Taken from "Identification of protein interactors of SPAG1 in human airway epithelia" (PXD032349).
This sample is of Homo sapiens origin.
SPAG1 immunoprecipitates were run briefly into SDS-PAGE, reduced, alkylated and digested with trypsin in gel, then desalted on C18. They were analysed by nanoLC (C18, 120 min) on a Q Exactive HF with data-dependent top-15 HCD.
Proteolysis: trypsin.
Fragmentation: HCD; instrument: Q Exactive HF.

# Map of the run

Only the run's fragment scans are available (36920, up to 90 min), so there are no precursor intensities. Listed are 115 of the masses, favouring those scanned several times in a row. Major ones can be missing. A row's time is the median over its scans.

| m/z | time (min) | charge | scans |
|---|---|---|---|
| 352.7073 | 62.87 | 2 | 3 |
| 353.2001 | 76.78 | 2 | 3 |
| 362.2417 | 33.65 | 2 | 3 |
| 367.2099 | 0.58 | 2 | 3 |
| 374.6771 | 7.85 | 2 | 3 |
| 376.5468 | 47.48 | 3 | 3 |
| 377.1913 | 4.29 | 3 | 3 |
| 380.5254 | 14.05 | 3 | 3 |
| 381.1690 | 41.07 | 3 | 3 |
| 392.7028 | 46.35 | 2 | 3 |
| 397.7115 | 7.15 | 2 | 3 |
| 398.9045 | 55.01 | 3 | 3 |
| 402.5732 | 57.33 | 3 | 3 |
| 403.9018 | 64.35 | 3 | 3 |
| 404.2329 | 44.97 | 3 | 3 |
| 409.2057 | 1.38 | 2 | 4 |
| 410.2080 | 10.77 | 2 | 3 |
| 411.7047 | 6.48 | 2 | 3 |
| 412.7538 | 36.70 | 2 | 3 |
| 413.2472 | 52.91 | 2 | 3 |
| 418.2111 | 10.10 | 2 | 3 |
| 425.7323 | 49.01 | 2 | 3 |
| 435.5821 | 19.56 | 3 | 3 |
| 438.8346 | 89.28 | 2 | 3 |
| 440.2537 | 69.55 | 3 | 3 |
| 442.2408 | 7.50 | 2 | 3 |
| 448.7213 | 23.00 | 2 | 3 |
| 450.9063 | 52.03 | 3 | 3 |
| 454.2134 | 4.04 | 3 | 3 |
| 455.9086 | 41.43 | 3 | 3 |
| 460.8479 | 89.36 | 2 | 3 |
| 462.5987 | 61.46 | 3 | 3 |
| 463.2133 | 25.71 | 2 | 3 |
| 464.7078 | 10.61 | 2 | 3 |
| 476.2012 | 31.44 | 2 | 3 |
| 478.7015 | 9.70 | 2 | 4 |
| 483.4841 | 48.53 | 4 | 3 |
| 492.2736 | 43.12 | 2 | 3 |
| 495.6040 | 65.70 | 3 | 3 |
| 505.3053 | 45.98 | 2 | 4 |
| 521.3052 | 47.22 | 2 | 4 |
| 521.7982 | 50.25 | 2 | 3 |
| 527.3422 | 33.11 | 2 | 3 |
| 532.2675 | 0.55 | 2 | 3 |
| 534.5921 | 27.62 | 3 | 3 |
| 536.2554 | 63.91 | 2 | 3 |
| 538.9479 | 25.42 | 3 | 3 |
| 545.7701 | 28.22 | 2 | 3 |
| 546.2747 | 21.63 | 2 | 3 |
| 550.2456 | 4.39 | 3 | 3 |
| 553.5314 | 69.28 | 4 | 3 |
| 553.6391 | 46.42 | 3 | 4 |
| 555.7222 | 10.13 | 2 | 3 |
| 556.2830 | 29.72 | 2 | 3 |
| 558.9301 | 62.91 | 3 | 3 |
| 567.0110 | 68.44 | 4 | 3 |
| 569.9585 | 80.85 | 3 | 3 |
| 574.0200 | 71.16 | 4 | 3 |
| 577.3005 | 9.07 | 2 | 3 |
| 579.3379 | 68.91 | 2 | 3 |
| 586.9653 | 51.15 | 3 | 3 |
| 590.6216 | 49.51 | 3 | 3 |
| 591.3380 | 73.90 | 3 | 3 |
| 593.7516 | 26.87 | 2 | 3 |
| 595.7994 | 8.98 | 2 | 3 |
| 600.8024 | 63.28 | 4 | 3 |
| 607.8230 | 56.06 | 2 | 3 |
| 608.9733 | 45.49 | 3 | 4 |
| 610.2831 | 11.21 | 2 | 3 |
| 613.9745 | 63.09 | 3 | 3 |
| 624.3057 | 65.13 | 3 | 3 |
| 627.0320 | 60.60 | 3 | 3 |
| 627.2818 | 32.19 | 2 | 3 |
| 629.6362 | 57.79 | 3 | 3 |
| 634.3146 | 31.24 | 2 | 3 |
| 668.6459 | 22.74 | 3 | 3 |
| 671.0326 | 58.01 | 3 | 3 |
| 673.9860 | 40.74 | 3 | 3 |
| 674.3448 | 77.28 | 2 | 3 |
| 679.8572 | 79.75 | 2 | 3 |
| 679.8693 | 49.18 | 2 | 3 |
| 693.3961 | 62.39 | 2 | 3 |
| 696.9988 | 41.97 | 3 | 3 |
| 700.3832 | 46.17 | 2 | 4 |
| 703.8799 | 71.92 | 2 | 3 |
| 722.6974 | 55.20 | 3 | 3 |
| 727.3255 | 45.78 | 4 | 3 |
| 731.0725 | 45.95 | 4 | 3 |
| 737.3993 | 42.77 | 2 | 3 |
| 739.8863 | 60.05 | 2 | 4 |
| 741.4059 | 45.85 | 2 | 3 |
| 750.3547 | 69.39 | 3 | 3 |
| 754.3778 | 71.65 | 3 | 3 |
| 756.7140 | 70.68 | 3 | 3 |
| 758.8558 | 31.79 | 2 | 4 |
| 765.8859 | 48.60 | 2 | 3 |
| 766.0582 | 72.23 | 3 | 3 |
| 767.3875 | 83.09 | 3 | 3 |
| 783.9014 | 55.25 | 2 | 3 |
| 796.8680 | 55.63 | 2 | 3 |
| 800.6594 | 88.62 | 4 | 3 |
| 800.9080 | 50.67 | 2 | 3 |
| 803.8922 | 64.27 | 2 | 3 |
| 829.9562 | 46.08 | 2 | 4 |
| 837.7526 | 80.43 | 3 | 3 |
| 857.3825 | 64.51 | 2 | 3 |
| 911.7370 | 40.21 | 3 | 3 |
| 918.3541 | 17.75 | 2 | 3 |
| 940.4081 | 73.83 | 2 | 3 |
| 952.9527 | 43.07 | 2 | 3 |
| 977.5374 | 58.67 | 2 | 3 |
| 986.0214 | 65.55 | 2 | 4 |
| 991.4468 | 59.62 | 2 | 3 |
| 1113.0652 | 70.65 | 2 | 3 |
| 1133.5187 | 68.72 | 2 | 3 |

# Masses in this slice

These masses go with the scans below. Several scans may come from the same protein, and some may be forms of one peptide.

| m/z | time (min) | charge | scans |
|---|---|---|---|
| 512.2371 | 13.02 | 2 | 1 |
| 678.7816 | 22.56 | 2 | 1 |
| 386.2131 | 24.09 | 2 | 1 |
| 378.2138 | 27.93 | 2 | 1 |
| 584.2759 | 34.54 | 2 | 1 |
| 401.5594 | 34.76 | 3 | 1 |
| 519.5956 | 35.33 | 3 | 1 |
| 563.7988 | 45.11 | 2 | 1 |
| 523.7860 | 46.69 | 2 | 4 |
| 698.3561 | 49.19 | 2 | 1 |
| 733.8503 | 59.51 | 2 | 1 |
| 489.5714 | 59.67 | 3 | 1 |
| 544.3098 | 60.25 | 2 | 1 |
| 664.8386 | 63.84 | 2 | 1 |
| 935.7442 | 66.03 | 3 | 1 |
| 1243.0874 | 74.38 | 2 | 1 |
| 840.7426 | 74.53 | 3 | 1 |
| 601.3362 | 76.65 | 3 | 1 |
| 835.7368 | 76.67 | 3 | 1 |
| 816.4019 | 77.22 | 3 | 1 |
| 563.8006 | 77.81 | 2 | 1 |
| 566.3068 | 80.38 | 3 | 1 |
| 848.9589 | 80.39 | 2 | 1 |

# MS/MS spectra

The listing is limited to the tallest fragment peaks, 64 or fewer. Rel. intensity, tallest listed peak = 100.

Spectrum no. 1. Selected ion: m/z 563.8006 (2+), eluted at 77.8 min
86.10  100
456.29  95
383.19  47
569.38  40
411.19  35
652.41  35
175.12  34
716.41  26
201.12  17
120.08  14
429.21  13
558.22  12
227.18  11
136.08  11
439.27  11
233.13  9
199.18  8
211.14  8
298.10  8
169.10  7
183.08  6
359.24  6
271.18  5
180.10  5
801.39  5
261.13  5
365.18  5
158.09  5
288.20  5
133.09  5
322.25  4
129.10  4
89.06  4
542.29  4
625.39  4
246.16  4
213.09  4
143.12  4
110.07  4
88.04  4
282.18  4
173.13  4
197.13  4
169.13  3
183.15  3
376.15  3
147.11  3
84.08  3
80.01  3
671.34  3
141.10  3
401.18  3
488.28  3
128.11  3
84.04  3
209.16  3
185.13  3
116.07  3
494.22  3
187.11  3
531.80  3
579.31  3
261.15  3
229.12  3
What each peak is:
- y1 +R, 175.12
- y2 +L, 288.20
- y3 +A, 359.24
- y4 +P, 456.29
- y5 +L, 569.38
- y6 +M(ox), 716.41
- b2 +(pyro)-QA, 183.08
- b3 +D, 298.10
- b4 +I, 411.19
- b5 +M(ox), 558.22
- y1-NH3, 158.09
- y2-NH3, 271.18
- y4-NH3, 439.27
- y6-CH4SO, 652.41
- b5-CH4SO, 494.22
- a1, 84.04
- a4, 383.19
- internal-PA-CO, 141.10
- internal-PA, 169.10
- internal-LP-CO, 183.15
- internal-AL, 185.13
- internal-DI-CO, 201.12
- internal-LP, 211.14
- internal-DI, 229.12
- internal-IM(ox)-CO, 233.13
- internal-IM(ox), 261.13
- internal-LPA, 282.18
- internal-DIM(ox), 376.15
- immonium L/I, 86.10
- immonium D, 88.04
Suggested sequence: (pyro)-QADIM(ox)LPALR
Assignment confidence: 99%
Source protein: Epiplakin (EPPK1, P58107)

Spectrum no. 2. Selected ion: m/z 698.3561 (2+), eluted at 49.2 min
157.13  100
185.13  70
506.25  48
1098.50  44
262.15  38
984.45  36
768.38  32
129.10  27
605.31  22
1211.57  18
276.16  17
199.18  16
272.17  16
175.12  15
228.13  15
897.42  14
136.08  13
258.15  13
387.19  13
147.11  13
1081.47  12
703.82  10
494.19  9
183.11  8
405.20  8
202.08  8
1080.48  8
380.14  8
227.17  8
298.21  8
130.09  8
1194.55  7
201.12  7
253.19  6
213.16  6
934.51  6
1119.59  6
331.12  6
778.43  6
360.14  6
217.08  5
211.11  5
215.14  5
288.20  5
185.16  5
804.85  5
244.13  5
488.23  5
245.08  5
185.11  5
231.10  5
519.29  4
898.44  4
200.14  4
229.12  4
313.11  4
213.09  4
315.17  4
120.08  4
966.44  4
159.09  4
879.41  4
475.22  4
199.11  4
What each peak is:
- y1 +K, 147.11
- y2 +E, 276.16
- y3 +E, 405.20
- y4 +T, 506.25
- y5 +V, 605.31
- y6 +Y, 768.38
- y7 +E, 897.42
- y8 +S, 984.45
- y9 +N, 1098.50
- y10 +L, 1211.57
- b2 +AL, 185.13
- b3 +L, 298.21
- y1-H2O, 129.10
- y1-NH3, 130.09
- y2-H2O, 258.15
- y3-H2O, 387.19
- y4-H2O, 488.23
- y7-H2O, 879.41
- y8-H2O, 966.44
- y9-H2O, 1080.48
- y9-NH3, 1081.47
- y10-NH3, 1194.55
- a2, 157.13
- internal-VT-H2O, 183.11
- internal-LL-CO, 199.18
- internal-LN-CO, 200.14
- internal-VT, 201.12
- internal-NS, 202.08
- internal-TE-H2O, 213.09
- internal-SE, 217.08
- internal-LL, 227.17
- internal-LN, 228.13
- internal-TE, 231.10
- internal-NSE-H2O, 313.11
- internal-LNS, 315.17
- internal-NSE, 331.12
- internal-TEE, 360.14
- internal-SEY, 380.14
- internal-NSEY, 494.19
- immonium Y, 136.08
Suggested sequence: ALLNSEYVTEEK
Assignment confidence: 99%
Source protein: Epiplakin (EPPK1, P58107)

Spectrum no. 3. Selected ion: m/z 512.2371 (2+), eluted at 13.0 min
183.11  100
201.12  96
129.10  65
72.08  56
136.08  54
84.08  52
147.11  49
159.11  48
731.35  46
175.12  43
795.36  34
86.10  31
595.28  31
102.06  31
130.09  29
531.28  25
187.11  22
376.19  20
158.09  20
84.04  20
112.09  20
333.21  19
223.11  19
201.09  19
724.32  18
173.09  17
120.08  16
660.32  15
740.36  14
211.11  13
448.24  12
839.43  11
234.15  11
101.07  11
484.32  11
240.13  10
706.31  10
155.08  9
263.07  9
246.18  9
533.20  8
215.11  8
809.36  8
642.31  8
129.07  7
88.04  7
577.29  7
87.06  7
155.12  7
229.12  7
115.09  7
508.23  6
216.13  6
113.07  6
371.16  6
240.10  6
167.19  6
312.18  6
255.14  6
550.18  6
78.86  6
What each peak is:
- y1 +K, 147.11
- y2 +V, 246.18
- y3 +S, 333.21
- y4 +D, 448.24
- y5 +M(ox), 595.28
- y6 +E, 724.32
- y7 +A, 795.36
- b2 +EV, 229.12
- y1-H2O, 129.10
- y1-NH3, 130.09
- y5-CH4SO, 531.28
- y6-CH4SO, 660.32
- y6-H2O, 706.31
- y7-CH4SO, 731.35
- b2-H2O, 211.11
- a1, 102.06
- a2, 201.12
- immonium V, 72.08
- immonium E-H2O, 84.04
- immonium K-NH3, 84.08
- immonium D, 88.04
Suggested sequence: EVAEM(ox)DSVK
Assignment confidence: 99%
Source protein: Epiplakin (EPPK1, P58107)

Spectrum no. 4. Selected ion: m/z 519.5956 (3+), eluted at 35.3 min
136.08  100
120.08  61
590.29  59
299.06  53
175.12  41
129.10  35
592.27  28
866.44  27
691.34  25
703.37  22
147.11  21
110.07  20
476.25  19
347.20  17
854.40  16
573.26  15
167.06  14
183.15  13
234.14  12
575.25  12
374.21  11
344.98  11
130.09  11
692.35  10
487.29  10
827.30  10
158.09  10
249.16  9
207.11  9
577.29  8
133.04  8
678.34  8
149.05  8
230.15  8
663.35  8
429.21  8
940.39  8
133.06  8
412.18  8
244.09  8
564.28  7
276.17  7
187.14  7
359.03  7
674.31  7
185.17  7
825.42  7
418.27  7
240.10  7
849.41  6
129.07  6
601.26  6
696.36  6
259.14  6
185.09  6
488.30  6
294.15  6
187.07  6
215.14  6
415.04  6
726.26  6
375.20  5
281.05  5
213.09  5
What each peak is:
- y1 +R, 175.12
- y2 +T, 276.17
- y3 +A, 347.20
- y4 +E, 476.25
- y5 +N, 590.29
- y6 +I, 703.37
- y7 +Y, 866.44
- b4, 429.21
- b5 +Y, 592.27
- b6 +V, 691.34
- b7 +Y, 854.40
- y1-NH3, 158.09
- y2-NH3, 259.14
- y5-NH3, 573.26
- y7-NH3, 849.41
- b4-NH3, 412.18
- b5-NH3, 575.25
- b6-NH3, 674.31
- a5, 564.28
- a6, 663.35
- internal-GE, 187.07
- internal-EN, 244.09
- immonium Y, 136.08
Suggested sequence: KGENYVYINEATR
Assignment confidence: 99%
Source protein: Epiplakin (EPPK1, P58107)

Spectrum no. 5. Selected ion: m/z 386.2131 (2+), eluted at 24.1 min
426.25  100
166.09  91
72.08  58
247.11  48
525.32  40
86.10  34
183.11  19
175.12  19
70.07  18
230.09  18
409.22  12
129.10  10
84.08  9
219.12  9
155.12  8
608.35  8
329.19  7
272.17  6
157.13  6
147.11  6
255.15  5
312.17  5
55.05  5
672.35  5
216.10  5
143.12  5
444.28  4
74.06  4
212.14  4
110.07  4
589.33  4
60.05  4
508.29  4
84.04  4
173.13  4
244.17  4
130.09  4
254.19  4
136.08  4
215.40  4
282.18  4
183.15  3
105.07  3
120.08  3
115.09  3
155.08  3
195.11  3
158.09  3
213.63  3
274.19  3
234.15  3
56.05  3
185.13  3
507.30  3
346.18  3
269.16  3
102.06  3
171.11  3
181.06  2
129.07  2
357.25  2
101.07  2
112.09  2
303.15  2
What each peak is:
- y1 +R, 175.12
- y2 +P, 272.17
- y3 +G, 329.19
- y4 +P, 426.25
- y4^2, 213.63
- y5 +V, 525.32
- y6 +M(ox), 672.35
- b2 +VM(ox), 247.11
- b3 +V, 346.18
- y1-NH3, 158.09
- y2-NH3, 255.15
- y3-NH3, 312.17
- y4-NH3, 409.22
- y6-CH4SO, 608.35
- b2-CH4SO, 183.11
- b3-CH4SO, 282.18
- a2, 219.12
- internal-PG, 155.08
- immonium P, 70.07
- immonium V, 72.08
- immonium R-NH3, 112.09
Suggested sequence: VM(ox)VPGPR
Assignment confidence: 99%
Source protein: Epiplakin (EPPK1, P58107)

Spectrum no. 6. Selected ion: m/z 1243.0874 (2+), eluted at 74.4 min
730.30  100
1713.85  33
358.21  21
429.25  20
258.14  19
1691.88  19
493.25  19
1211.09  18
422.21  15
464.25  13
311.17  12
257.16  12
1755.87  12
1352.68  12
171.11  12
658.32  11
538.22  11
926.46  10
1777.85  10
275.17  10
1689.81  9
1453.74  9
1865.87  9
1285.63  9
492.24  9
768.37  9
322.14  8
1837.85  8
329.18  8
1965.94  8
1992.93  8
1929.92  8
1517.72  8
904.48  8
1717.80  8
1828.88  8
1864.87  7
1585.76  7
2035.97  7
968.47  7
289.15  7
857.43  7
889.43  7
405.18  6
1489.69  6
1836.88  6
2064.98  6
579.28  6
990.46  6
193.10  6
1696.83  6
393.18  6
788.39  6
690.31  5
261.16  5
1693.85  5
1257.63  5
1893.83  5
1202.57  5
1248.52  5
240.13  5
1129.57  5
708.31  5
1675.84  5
What each peak is: none
Suggested sequence: no peptide assigned

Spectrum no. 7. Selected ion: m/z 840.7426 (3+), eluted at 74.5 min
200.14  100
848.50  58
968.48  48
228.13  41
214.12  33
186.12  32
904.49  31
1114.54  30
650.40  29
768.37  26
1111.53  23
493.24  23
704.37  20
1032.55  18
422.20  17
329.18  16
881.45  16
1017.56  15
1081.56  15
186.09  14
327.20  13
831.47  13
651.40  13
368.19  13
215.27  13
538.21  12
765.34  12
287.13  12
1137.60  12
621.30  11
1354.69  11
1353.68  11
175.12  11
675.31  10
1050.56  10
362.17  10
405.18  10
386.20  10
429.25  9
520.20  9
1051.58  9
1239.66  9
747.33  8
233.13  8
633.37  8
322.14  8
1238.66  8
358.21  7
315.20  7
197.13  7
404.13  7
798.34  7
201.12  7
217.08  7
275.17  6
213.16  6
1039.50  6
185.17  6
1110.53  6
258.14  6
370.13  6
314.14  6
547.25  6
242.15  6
What each peak is:
- y2 +QK, 275.17
- y3 +M(ox), 422.20
- y4 +A, 493.24
- y5 +Q, 621.30
- y6 +F, 768.37
- y7 +L, 881.45
- y8 +S, 968.48
- y9 +I, 1081.56
- b2 +(cam)-AV, 228.13
- b3 +T, 329.18
- b4 +G, 386.20
- b7 +YTD, 765.34
- y2-NH3, 258.14
- y3-NH3, 405.18
- y4-CH4SO, 429.25
- y6-CH4SO, 704.37
- y8-CH4SO, 904.49
- b4-H2O, 368.19
- b7-H2O, 747.33
- a2, 200.14
- a4, 358.21
- internal-TGQ, 287.13
- internal-GQQ, 314.14
- internal-TGY, 322.14
- internal-PYT, 362.17
- internal-PYTGQ, 547.25
Suggested sequence: (cam)-AVTGYTDPYTGQQISLFQAM(ox)QK
Assignment confidence: 75%
Source protein: Epiplakin (EPPK1, P58107), if the peptide is right

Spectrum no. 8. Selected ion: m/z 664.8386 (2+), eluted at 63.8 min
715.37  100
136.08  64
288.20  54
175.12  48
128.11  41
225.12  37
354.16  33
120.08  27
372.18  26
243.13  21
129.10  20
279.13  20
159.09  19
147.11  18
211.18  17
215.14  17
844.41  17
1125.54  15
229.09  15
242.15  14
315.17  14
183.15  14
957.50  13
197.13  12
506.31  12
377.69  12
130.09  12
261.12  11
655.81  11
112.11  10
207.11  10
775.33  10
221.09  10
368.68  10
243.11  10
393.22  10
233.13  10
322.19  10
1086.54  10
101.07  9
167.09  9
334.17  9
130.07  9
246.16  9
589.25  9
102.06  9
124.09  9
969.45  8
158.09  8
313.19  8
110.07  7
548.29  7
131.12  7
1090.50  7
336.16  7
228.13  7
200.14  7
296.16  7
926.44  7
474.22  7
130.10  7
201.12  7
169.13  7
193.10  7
What each peak is:
- y1 +R, 175.12
- y2 +L, 288.20
- y7, 715.37
- y8 +E, 844.41
- y9 +L, 957.50
- y10 +E, 1086.54
- b2 +(ac)-LS, 243.13
- b3 +E, 372.18
- b9, 926.44
- y1-NH3, 158.09
- b2-H2O, 225.12
- b3-H2O, 354.16
- a1, 128.11
- a2, 215.14
- immonium E, 102.06
Suggested sequence: (ac)-LSELEPGTGDLR
Assignment confidence: 85%
Source protein: Epiplakin (EPPK1, P58107)

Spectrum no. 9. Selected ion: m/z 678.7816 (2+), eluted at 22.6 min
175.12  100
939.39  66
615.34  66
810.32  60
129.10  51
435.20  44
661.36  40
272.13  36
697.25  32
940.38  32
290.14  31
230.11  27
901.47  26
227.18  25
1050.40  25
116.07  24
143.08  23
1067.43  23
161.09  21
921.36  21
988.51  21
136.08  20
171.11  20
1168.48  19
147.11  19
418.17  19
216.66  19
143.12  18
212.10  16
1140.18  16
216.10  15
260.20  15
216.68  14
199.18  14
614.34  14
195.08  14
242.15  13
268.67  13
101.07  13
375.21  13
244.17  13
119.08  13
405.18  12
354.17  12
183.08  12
What each peak is:
- y1 +R, 175.12
- y2 +D, 290.14
- y3 +D, 405.18
- y5 +M(diox)E, 697.25
- y6 +L, 810.32
- y7 +E, 939.39
- y9 +TQ, 1168.48
- b9, 1067.43
- y2-H2O, 272.13
- y7-H2O, 921.36
- b9-NH3, 1050.40
- a2, 161.09
- immonium Q, 101.07
Suggested sequence: STTQELM(diox)EDDR
Assignment confidence: 90%
Source protein: Epiplakin (EPPK1, P58107)

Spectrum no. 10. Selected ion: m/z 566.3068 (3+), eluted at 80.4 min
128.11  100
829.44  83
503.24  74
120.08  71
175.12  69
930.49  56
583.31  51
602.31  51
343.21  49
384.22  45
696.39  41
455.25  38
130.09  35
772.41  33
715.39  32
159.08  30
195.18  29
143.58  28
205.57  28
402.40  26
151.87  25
What each peak is:
- y1 +R, 175.12
- y3 +PA, 343.21
- y4 +C(cam), 503.24
- y5 +V, 602.31
- y6 +L, 715.39
- y7 +G, 772.41
- y8 +G, 829.44
- y9 +T, 930.49
- b3 +(ac)-LLD, 384.22
- b4 +A, 455.25
- b5 +Q, 583.31
- b6 +L, 696.39
- a1, 128.11
- internal-TG, 159.08
Suggested sequence: (ac)-LLDAQLATGGLVC(cam)PAR
Assignment confidence: 90%
Source protein: Epiplakin (EPPK1, P58107)

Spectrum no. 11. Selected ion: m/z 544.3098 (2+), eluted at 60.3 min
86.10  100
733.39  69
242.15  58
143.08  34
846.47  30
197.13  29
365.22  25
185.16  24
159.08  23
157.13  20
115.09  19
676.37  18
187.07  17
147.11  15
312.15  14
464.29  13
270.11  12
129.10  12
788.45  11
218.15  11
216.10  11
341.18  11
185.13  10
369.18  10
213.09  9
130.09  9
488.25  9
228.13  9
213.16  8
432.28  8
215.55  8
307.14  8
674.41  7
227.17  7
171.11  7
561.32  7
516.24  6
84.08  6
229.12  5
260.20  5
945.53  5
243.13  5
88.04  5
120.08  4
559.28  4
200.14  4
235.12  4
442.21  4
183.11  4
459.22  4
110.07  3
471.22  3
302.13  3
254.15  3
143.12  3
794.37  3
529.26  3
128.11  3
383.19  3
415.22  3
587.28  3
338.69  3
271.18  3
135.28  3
What each peak is:
- y1 +K, 147.11
- y2 +A, 218.15
- y3 +F, 365.22
- y4 +V, 464.29
- y6 +PD, 676.37
- y6^2, 338.69
- y7 +G, 733.39
- y8 +I, 846.47
- y9 +V, 945.53
- b2 +AA, 143.08
- b3 +V, 242.15
- y1-H2O, 129.10
- y1-NH3, 130.09
- y2-H2O, 200.14
- a2, 115.09
- internal-AV-CO, 143.12
- internal-AV, 171.11
- internal-VI-CO, 185.16
- internal-PD, 213.09
- internal-VI, 213.16
- internal-GPD, 270.11
- internal-PDV, 312.15
- internal-GPDV, 369.18
- internal-IGPD, 383.19
- internal-PDVF, 459.22
- immonium K-NH3, 84.08
- immonium L/I, 86.10
- immonium D, 88.04
- immonium F, 120.08
Suggested sequence: AAVIGPDVFAK
Assignment confidence: 99%
Source protein: Epiplakin (EPPK1, P58107)

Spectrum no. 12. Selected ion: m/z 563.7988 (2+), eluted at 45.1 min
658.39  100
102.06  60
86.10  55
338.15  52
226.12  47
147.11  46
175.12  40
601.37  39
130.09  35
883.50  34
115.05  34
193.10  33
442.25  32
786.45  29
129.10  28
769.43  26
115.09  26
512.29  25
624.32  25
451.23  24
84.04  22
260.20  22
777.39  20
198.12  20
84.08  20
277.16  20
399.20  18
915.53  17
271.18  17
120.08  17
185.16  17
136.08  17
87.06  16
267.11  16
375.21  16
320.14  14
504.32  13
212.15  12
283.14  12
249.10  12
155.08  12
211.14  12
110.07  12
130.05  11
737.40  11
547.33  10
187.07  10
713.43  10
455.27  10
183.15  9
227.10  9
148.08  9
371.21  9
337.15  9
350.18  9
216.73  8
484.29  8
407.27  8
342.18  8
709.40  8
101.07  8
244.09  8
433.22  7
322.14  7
What each peak is:
- y1 +K, 147.11
- y2 +I, 260.20
- y3 +F, 407.27
- y4 +P, 504.32
- y5 +P, 601.37
- y6 +G, 658.39
- y7 +Q, 786.45
- y8 +P, 883.50
- y8^2, 442.25
- b2 +GG, 115.05
- b3 +E, 244.09
- y1-H2O, 129.10
- y1-NH3, 130.09
- y7-NH3, 769.43
- a2, 87.06
- internal-PQG, 283.14
- internal-PPF, 342.18
- internal-GPPF, 399.20
- internal-PPFI, 455.27
- internal-PQGPPF, 624.32
- immonium E-H2O, 84.04
- immonium K-NH3, 84.08
- immonium L/I, 86.10
- immonium Q, 101.07
- immonium E, 102.06
- immonium F, 120.08
Suggested sequence: GGEPQGPPFIK
Assignment confidence: 99%
Source protein: Epiplakin (EPPK1, P58107)

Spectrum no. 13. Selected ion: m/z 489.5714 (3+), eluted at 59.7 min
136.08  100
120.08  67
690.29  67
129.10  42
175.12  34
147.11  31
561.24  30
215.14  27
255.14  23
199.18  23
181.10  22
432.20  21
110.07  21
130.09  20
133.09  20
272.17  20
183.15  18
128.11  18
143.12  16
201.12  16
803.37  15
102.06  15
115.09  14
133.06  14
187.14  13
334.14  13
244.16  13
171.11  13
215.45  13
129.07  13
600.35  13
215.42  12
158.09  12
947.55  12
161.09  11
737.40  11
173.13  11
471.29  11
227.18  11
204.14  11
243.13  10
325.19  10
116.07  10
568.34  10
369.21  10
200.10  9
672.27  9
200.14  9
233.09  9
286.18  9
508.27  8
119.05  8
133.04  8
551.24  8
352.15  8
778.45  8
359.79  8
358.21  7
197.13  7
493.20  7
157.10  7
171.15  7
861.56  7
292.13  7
What each peak is:
- y1 +R, 175.12
- y2 +P, 272.17
- y3 +C(cam), 432.20
- y4 +E, 561.24
- y5 +E, 690.29
- y6 +L, 803.37
- b3 +TSY, 352.15
- b5 +AQ, 551.24
- y1-NH3, 158.09
- y2-NH3, 255.14
- y5-H2O, 672.27
- b3-H2O, 334.14
- a2, 161.09
- immonium E, 102.06
- immonium C(cam), 133.04
- immonium Y, 136.08
Suggested sequence: TSYAQLLEEC(cam)PR
Assignment confidence: 99%
Source protein: Epiplakin (EPPK1, P58107)

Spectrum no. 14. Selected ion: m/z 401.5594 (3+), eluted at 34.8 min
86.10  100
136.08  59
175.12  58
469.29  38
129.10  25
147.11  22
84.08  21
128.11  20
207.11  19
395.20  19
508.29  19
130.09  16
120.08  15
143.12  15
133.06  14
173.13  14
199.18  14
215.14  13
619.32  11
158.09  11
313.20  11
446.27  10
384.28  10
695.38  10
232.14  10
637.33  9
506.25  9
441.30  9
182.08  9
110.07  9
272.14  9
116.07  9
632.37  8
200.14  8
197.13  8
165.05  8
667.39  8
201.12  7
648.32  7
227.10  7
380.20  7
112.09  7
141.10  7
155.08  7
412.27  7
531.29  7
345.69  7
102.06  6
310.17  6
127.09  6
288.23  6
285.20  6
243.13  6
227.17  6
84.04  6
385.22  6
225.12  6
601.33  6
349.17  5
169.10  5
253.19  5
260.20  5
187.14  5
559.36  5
What each peak is:
- y1 +R, 175.12
- y2 +G, 232.14
- y3 +Y, 395.20
- y4 +L, 508.29
- y5 +E, 637.33
- b3 +RGV, 313.20
- b4 +V, 412.27
- b5 +G, 469.29
- b7 +PE, 695.38
- y1-NH3, 158.09
- y5-H2O, 619.32
- a3, 285.20
- a5, 441.30
- a7, 667.39
- internal-GP-CO, 127.09
- internal-GP, 155.08
- internal-EL-CO, 215.14
- internal-EL-H2O, 225.12
- internal-PE, 227.10
- internal-EL, 243.13
- immonium E-H2O, 84.04
- immonium L/I, 86.10
- immonium E, 102.06
- immonium R-NH3, 112.09
- immonium Y, 136.08
Suggested sequence: RGVVGPELYGR
Assignment confidence: 99%
Source protein: Epiplakin (EPPK1, P58107)

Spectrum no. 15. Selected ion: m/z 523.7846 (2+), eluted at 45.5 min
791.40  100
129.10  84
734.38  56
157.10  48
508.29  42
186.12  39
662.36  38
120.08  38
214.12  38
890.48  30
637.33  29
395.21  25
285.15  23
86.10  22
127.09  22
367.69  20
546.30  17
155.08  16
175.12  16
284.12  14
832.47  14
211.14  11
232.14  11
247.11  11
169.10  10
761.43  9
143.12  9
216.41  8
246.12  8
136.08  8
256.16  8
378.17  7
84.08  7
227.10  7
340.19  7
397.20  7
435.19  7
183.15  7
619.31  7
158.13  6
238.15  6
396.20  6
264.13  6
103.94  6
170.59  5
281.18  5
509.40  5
Against scan 14, this peptide measures about 156.10 Da lighter. Recurring here: that scan's y1, y2, y3, y4 and y5. Moved by the same mass: scan 14's b3 to 157.10 (b2 here), b4 to 256.16 (b3 here).
What each peak is:
- y1 +R, 175.12
- y2 +G, 232.14
- y3 +Y, 395.21
- y4 +L, 508.29
- y5 +E, 637.33
- y6 +P, 734.38
- y6^2, 367.69
- y7 +G, 791.40
- y7^2, 396.20
- y8 +V, 890.48
- b2 +GV, 157.10
- b3 +V, 256.16
- y3-NH3, 378.17
- y5-H2O, 619.31
- b3-H2O, 238.15
- a2, 129.10
- internal-GP-CO, 127.09
- internal-GP, 155.08
- internal-PE, 227.10
- internal-GPE, 284.12
- internal-PEL, 340.19
- immonium L/I, 86.10
- immonium Y, 136.08
Suggested sequence: GVVGPELYGR
Assignment confidence: 99%
Source protein: Epiplakin (EPPK1, P58107)

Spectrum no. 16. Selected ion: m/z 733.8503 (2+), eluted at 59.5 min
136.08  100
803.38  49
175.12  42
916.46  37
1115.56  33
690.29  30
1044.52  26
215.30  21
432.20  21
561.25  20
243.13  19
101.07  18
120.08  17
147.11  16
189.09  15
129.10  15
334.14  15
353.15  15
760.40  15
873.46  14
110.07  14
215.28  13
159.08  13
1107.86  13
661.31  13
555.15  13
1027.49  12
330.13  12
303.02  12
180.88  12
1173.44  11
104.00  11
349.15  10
The same neutral mass as scan 13, at another charge and at about the same time. Recurring here: that scan's y1, y3, y4, y5 and y6.
What each peak is:
- y1 +R, 175.12
- y3 +C(cam)P, 432.20
- y4 +E, 561.25
- y5 +E, 690.29
- y6 +L, 803.38
- y7 +L, 916.46
- y8 +Q, 1044.52
- y9 +A, 1115.56
- b2 +TS, 189.09
- y8-NH3, 1027.49
- b3-H2O, 334.14
- b7-NH3, 760.40
- internal-LE, 243.13
- immonium Q, 101.07
- immonium Y, 136.08
Suggested sequence: TSYAQLLEEC(cam)PR
Assignment confidence: 99%
Source protein: Epiplakin (EPPK1, P58107)

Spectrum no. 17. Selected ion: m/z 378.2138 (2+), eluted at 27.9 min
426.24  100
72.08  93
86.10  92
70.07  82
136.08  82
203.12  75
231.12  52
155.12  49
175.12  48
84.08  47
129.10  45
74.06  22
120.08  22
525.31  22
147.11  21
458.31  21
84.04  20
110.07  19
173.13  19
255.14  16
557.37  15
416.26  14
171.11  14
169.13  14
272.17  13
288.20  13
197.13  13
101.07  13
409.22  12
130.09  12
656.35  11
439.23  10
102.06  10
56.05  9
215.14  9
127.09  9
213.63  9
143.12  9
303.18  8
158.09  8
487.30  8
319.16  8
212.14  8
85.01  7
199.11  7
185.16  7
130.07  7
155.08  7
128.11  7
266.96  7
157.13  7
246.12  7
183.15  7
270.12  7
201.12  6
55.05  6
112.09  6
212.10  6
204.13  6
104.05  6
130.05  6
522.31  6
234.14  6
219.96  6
Against scan 5, this peptide measures about 16.00 Da lighter. The peaks in common include that scan's y1, y2, y4, y4^2 and y5. Moved by the same mass: scan 5's b2 to 231.12, y6 to 656.35.
What each peak is:
- y1 +R, 175.12
- y2 +P, 272.17
- y4 +PG, 426.24
- y4^2, 213.63
- y5 +V, 525.31
- y6 +M, 656.35
- b2 +VM, 231.12
- y1-NH3, 158.09
- y2-NH3, 255.14
- b4-H2O, 409.22
- a2, 203.12
- internal-PG-CO, 127.09
- internal-PG, 155.08
- internal-VP-CO, 169.13
- internal-VP, 197.13
- immonium P, 70.07
- immonium V, 72.08
- immonium M, 104.05
- immonium R-NH3, 112.09
Suggested sequence: VMVPGPR
Assignment confidence: 98%
Source protein: Epiplakin (EPPK1, P58107)

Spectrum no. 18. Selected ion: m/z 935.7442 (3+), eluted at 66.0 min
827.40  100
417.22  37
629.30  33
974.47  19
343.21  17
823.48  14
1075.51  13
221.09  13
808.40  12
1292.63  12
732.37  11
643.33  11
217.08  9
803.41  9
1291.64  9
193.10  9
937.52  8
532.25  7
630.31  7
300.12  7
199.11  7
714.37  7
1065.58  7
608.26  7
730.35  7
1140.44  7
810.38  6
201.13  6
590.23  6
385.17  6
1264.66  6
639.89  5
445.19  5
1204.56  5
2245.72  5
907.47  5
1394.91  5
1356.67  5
What each peak is:
- y4, 417.22
- y5 +D, 532.25
- y6 +P, 629.30
- y7 +T, 730.35
- y8 +P, 827.40
- y9 +F, 974.47
- y10 +T, 1075.51
- y11 +E, 1204.56
- b2 +GY, 221.09
- b10, 1140.44
- y8-NH3, 810.38
- a2, 193.10
- internal-PT, 199.11
- internal-LS, 201.13
- internal-SE, 217.08
Suggested sequence: GYVDQEM(ox)ETALSSSSETFPTPDGQGR
Assignment confidence: 90%
Source protein: Epiplakin (EPPK1, P58107)

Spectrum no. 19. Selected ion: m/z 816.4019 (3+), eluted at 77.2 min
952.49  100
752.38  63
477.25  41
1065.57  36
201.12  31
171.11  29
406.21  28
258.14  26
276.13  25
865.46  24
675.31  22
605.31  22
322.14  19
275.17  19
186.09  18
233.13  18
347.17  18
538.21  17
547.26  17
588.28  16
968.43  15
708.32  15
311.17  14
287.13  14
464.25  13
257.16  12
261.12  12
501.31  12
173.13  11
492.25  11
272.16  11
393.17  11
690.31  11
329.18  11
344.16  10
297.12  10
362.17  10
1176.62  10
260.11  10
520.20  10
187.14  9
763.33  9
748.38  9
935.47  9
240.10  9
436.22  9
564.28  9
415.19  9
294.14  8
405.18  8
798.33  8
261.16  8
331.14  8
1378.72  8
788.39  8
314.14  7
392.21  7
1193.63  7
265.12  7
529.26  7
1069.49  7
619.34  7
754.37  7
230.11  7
What each peak is:
- y2 +QK, 275.17
- y3 +M, 406.21
- y4 +A, 477.25
- y5 +Q, 605.31
- y6 +F, 752.38
- y7 +L, 865.46
- y8 +S, 952.49
- y9 +I, 1065.57
- y10 +Q, 1193.63
- y12 +GQ, 1378.72
- b2 +AV, 171.11
- b3 +T, 272.16
- b4 +G, 329.18
- b5 +Y, 492.25
- b7 +TD, 708.32
- b9 +PY, 968.43
- b10 +T, 1069.49
- y2-H2O, 257.16
- y2-NH3, 258.14
- y5-NH3, 588.28
- y8-NH3, 935.47
- y10-NH3, 1176.62
- b4-H2O, 311.17
- b7-H2O, 690.31
- a5, 464.25
- internal-VT-CO, 173.13
- internal-GQ, 186.09
- internal-VT, 201.12
- internal-PY-CO, 233.13
- internal-MQ, 260.11
- internal-PY, 261.12
- internal-LF, 261.16
- internal-YT, 265.12
- internal-FQ, 276.13
- internal-TGQ, 287.13
- internal-GQQ, 314.14
- internal-TGY, 322.14
- internal-QAM, 331.14
- internal-PYT-H2O, 344.16
- internal-FQA, 347.17
- internal-PYT, 362.17
- internal-TGQQ, 415.19
- internal-PYTGQQ, 675.31
Suggested sequence: AVTGYTDPYTGQQISLFQAMQK
Assignment confidence: 99%
Source protein: Epiplakin (EPPK1, P58107)

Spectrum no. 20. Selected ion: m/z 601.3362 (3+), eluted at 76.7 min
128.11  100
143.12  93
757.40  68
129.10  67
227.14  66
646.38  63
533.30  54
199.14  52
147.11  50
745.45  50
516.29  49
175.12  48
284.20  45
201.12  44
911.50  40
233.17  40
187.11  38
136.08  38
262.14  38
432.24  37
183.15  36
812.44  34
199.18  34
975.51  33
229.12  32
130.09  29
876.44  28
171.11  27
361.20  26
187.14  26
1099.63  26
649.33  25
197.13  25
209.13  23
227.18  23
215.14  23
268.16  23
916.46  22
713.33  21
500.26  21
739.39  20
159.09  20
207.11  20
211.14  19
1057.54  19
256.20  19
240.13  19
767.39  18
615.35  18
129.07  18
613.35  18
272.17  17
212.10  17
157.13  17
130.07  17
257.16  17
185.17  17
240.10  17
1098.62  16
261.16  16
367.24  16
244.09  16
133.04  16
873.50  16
What each peak is:
- y1 +K, 147.11
- y2 +D, 262.14
- y3 +V, 361.20
- y4 +A, 432.24
- y5 +T, 533.30
- y6 +L, 646.38
- y7 +V, 745.45
- y8 +Q, 873.50
- b2 +LG, 171.11
- b3 +L, 284.20
- b6 +LDT, 613.35
- b10, 1057.54
- y1-H2O, 129.10
- y1-NH3, 130.09
- a2, 143.12
- a3, 256.20
Suggested sequence: LGLLDTQTSQVLTAVDK
Assignment confidence: 99%
Source protein: Epiplakin (EPPK1, P58107)

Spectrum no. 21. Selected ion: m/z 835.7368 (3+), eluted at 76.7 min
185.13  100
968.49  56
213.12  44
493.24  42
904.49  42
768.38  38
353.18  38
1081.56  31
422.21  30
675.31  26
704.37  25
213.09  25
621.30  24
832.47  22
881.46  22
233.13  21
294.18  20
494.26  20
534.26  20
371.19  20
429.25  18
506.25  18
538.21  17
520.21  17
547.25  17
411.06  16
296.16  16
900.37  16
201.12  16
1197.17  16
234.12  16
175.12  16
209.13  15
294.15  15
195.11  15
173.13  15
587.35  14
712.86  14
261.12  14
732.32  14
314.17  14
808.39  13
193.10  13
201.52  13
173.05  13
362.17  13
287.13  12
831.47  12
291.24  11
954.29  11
What each peak is:
- y3 +M(ox)QK, 422.21
- y4 +A, 493.24
- y5 +Q, 621.30
- y6 +F, 768.38
- y7 +L, 881.46
- y8 +S, 968.49
- y9 +I, 1081.56
- b2 +(ac)-AV, 213.12
- b3 +T, 314.17
- b4 +G, 371.19
- b5 +Y, 534.26
- y4-CH4SO, 429.25
- y6-CH4SO, 704.37
- y8-CH4SO, 904.49
- b2-H2O, 195.11
- b3-H2O, 296.16
- b4-H2O, 353.18
- b7-H2O, 732.32
- a2, 185.13
- internal-VT-CO, 173.13
- internal-VT, 201.12
- internal-DP, 213.09
- internal-PY-CO, 233.13
- internal-PY, 261.12
- internal-TGQ, 287.13
- internal-PYT, 362.17
- internal-PYTGQQ, 675.31
Suggested sequence: (ac)-AVTGYTDPYTGQQISLFQAM(ox)QK
Assignment confidence: 90%
Source protein: Epiplakin (EPPK1, P58107)

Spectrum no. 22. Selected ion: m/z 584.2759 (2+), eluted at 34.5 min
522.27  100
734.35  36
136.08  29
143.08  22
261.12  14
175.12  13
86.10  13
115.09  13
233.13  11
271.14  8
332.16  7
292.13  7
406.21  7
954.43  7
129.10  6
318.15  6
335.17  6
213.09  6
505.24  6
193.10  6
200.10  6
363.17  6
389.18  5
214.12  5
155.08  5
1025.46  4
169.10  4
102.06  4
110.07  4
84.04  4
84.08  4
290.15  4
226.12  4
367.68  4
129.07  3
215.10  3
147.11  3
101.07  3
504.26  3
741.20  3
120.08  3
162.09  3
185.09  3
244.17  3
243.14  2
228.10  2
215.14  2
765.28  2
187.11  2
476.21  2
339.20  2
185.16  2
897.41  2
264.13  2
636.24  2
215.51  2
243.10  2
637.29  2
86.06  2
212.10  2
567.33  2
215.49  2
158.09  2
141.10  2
What each peak is:
- y1 +R, 175.12
- y4 +PYS, 522.27
- y5 +D, 637.29
- y6 +P, 734.35
- y6^2, 367.68
- y7 +Y, 897.41
- y8 +G, 954.43
- y9 +A, 1025.46
- b2 +AA, 143.08
- b3 +A, 214.12
- b4 +G, 271.14
- y1-NH3, 158.09
- y4-H2O, 504.26
- y4-NH3, 505.24
- a2, 115.09
- a4, 243.14
- internal-AG-CO, 101.07
- internal-AG, 129.07
- internal-PD-CO, 185.09
- internal-AAG, 200.10
- internal-PD, 213.09
- internal-YP-CO, 233.13
- internal-YP, 261.12
- internal-AGY, 292.13
- internal-GYP, 318.15
- internal-AAGY, 363.17
- internal-AGYP, 389.18
- immonium Y, 136.08
Suggested sequence: AAAGYPDPYSR
Assignment confidence: 99%
Source protein: Epiplakin (EPPK1, P58107)

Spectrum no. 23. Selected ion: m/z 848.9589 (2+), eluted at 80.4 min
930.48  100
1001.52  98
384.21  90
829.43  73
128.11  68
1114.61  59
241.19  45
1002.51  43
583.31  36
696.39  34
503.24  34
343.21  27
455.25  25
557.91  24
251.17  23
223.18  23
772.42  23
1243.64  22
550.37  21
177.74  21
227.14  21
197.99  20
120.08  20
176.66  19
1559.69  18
Same neutral mass as scan 10, at another charge and at about the same time. Shared peaks include that scan's b4, b5, b6, y3, y4, y7, y8 and y9.
What each peak is:
- y3 +PAR, 343.21
- y4 +C(cam), 503.24
- y7 +GLV, 772.42
- y8 +G, 829.43
- y9 +T, 930.48
- y10 +A, 1001.52
- y11 +L, 1114.61
- b3 +(ac)-LLD, 384.21
- b4 +A, 455.25
- b5 +Q, 583.31
- b6 +L, 696.39
- b2-H2O, 251.17
- a1, 128.11
- a2, 241.19
Suggested sequence: (ac)-LLDAQLATGGLVC(cam)PAR
Assignment confidence: 90%
Source protein: Epiplakin (EPPK1, P58107)

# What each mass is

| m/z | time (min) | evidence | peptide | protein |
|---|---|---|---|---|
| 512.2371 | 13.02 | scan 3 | EVAEM(ox)DSVK | EPPK1 |
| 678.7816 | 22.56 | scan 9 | STTQELM(diox)EDDR | EPPK1 |
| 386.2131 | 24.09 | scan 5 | VM(ox)VPGPR | EPPK1 |
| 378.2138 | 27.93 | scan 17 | VMVPGPR | EPPK1 |
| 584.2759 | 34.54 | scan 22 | AAAGYPDPYSR | EPPK1 |
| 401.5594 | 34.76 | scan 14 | RGVVGPELYGR | EPPK1 |
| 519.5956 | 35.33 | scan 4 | KGENYVYINEATR | EPPK1 |
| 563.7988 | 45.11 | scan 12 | GGEPQGPPFIK | EPPK1 |
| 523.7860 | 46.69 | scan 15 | GVVGPELYGR | EPPK1 |
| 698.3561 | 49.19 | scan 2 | ALLNSEYVTEEK | EPPK1 |
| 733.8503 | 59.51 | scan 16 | TSYAQLLEEC(cam)PR | EPPK1 |
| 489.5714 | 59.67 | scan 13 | TSYAQLLEEC(cam)PR | EPPK1 |
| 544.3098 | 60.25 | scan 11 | AAVIGPDVFAK | EPPK1 |
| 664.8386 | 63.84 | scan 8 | (ac)-LSELEPGTGDLR | EPPK1 |
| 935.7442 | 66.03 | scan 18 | GYVDQEM(ox)ETALSSSSETFPTPDGQGR | EPPK1 |
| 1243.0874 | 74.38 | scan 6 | unlabelled | - |
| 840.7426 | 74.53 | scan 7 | (cam)-AVTGYTDPYTGQQISLFQAM(ox)QK (uncertain) | EPPK1, if the peptide is right |
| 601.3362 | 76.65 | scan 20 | LGLLDTQTSQVLTAVDK | EPPK1 |
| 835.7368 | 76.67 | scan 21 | (ac)-AVTGYTDPYTGQQISLFQAM(ox)QK | EPPK1 |
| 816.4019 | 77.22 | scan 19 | AVTGYTDPYTGQQISLFQAMQK | EPPK1 |
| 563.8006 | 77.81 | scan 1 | (pyro)-QADIM(ox)LPALR | EPPK1 |
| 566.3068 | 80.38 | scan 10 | (ac)-LLDAQLATGGLVC(cam)PAR | EPPK1 |
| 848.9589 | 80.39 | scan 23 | (ac)-LLDAQLATGGLVC(cam)PAR | EPPK1 |

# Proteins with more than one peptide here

- Scans 1, 2, 3, 4, 5, 8, 9, 10, 11, 12, 13, 14, 15, 16, 17, 18, 19, 20, 21, 22 and 23: 17 peptides of Epiplakin (EPPK1, P58107). These scans cover residues 188-199, 394-409, 474-484, 670-680, 687-708, 875-884, 990-1000, 1067-1104, 1194-1200, 1323-1333, 1382-1398, 1556-1564, 1762-1774, 2124-2135 and 2205-2215 of its 5088 residues. Scan 7 may belong here too.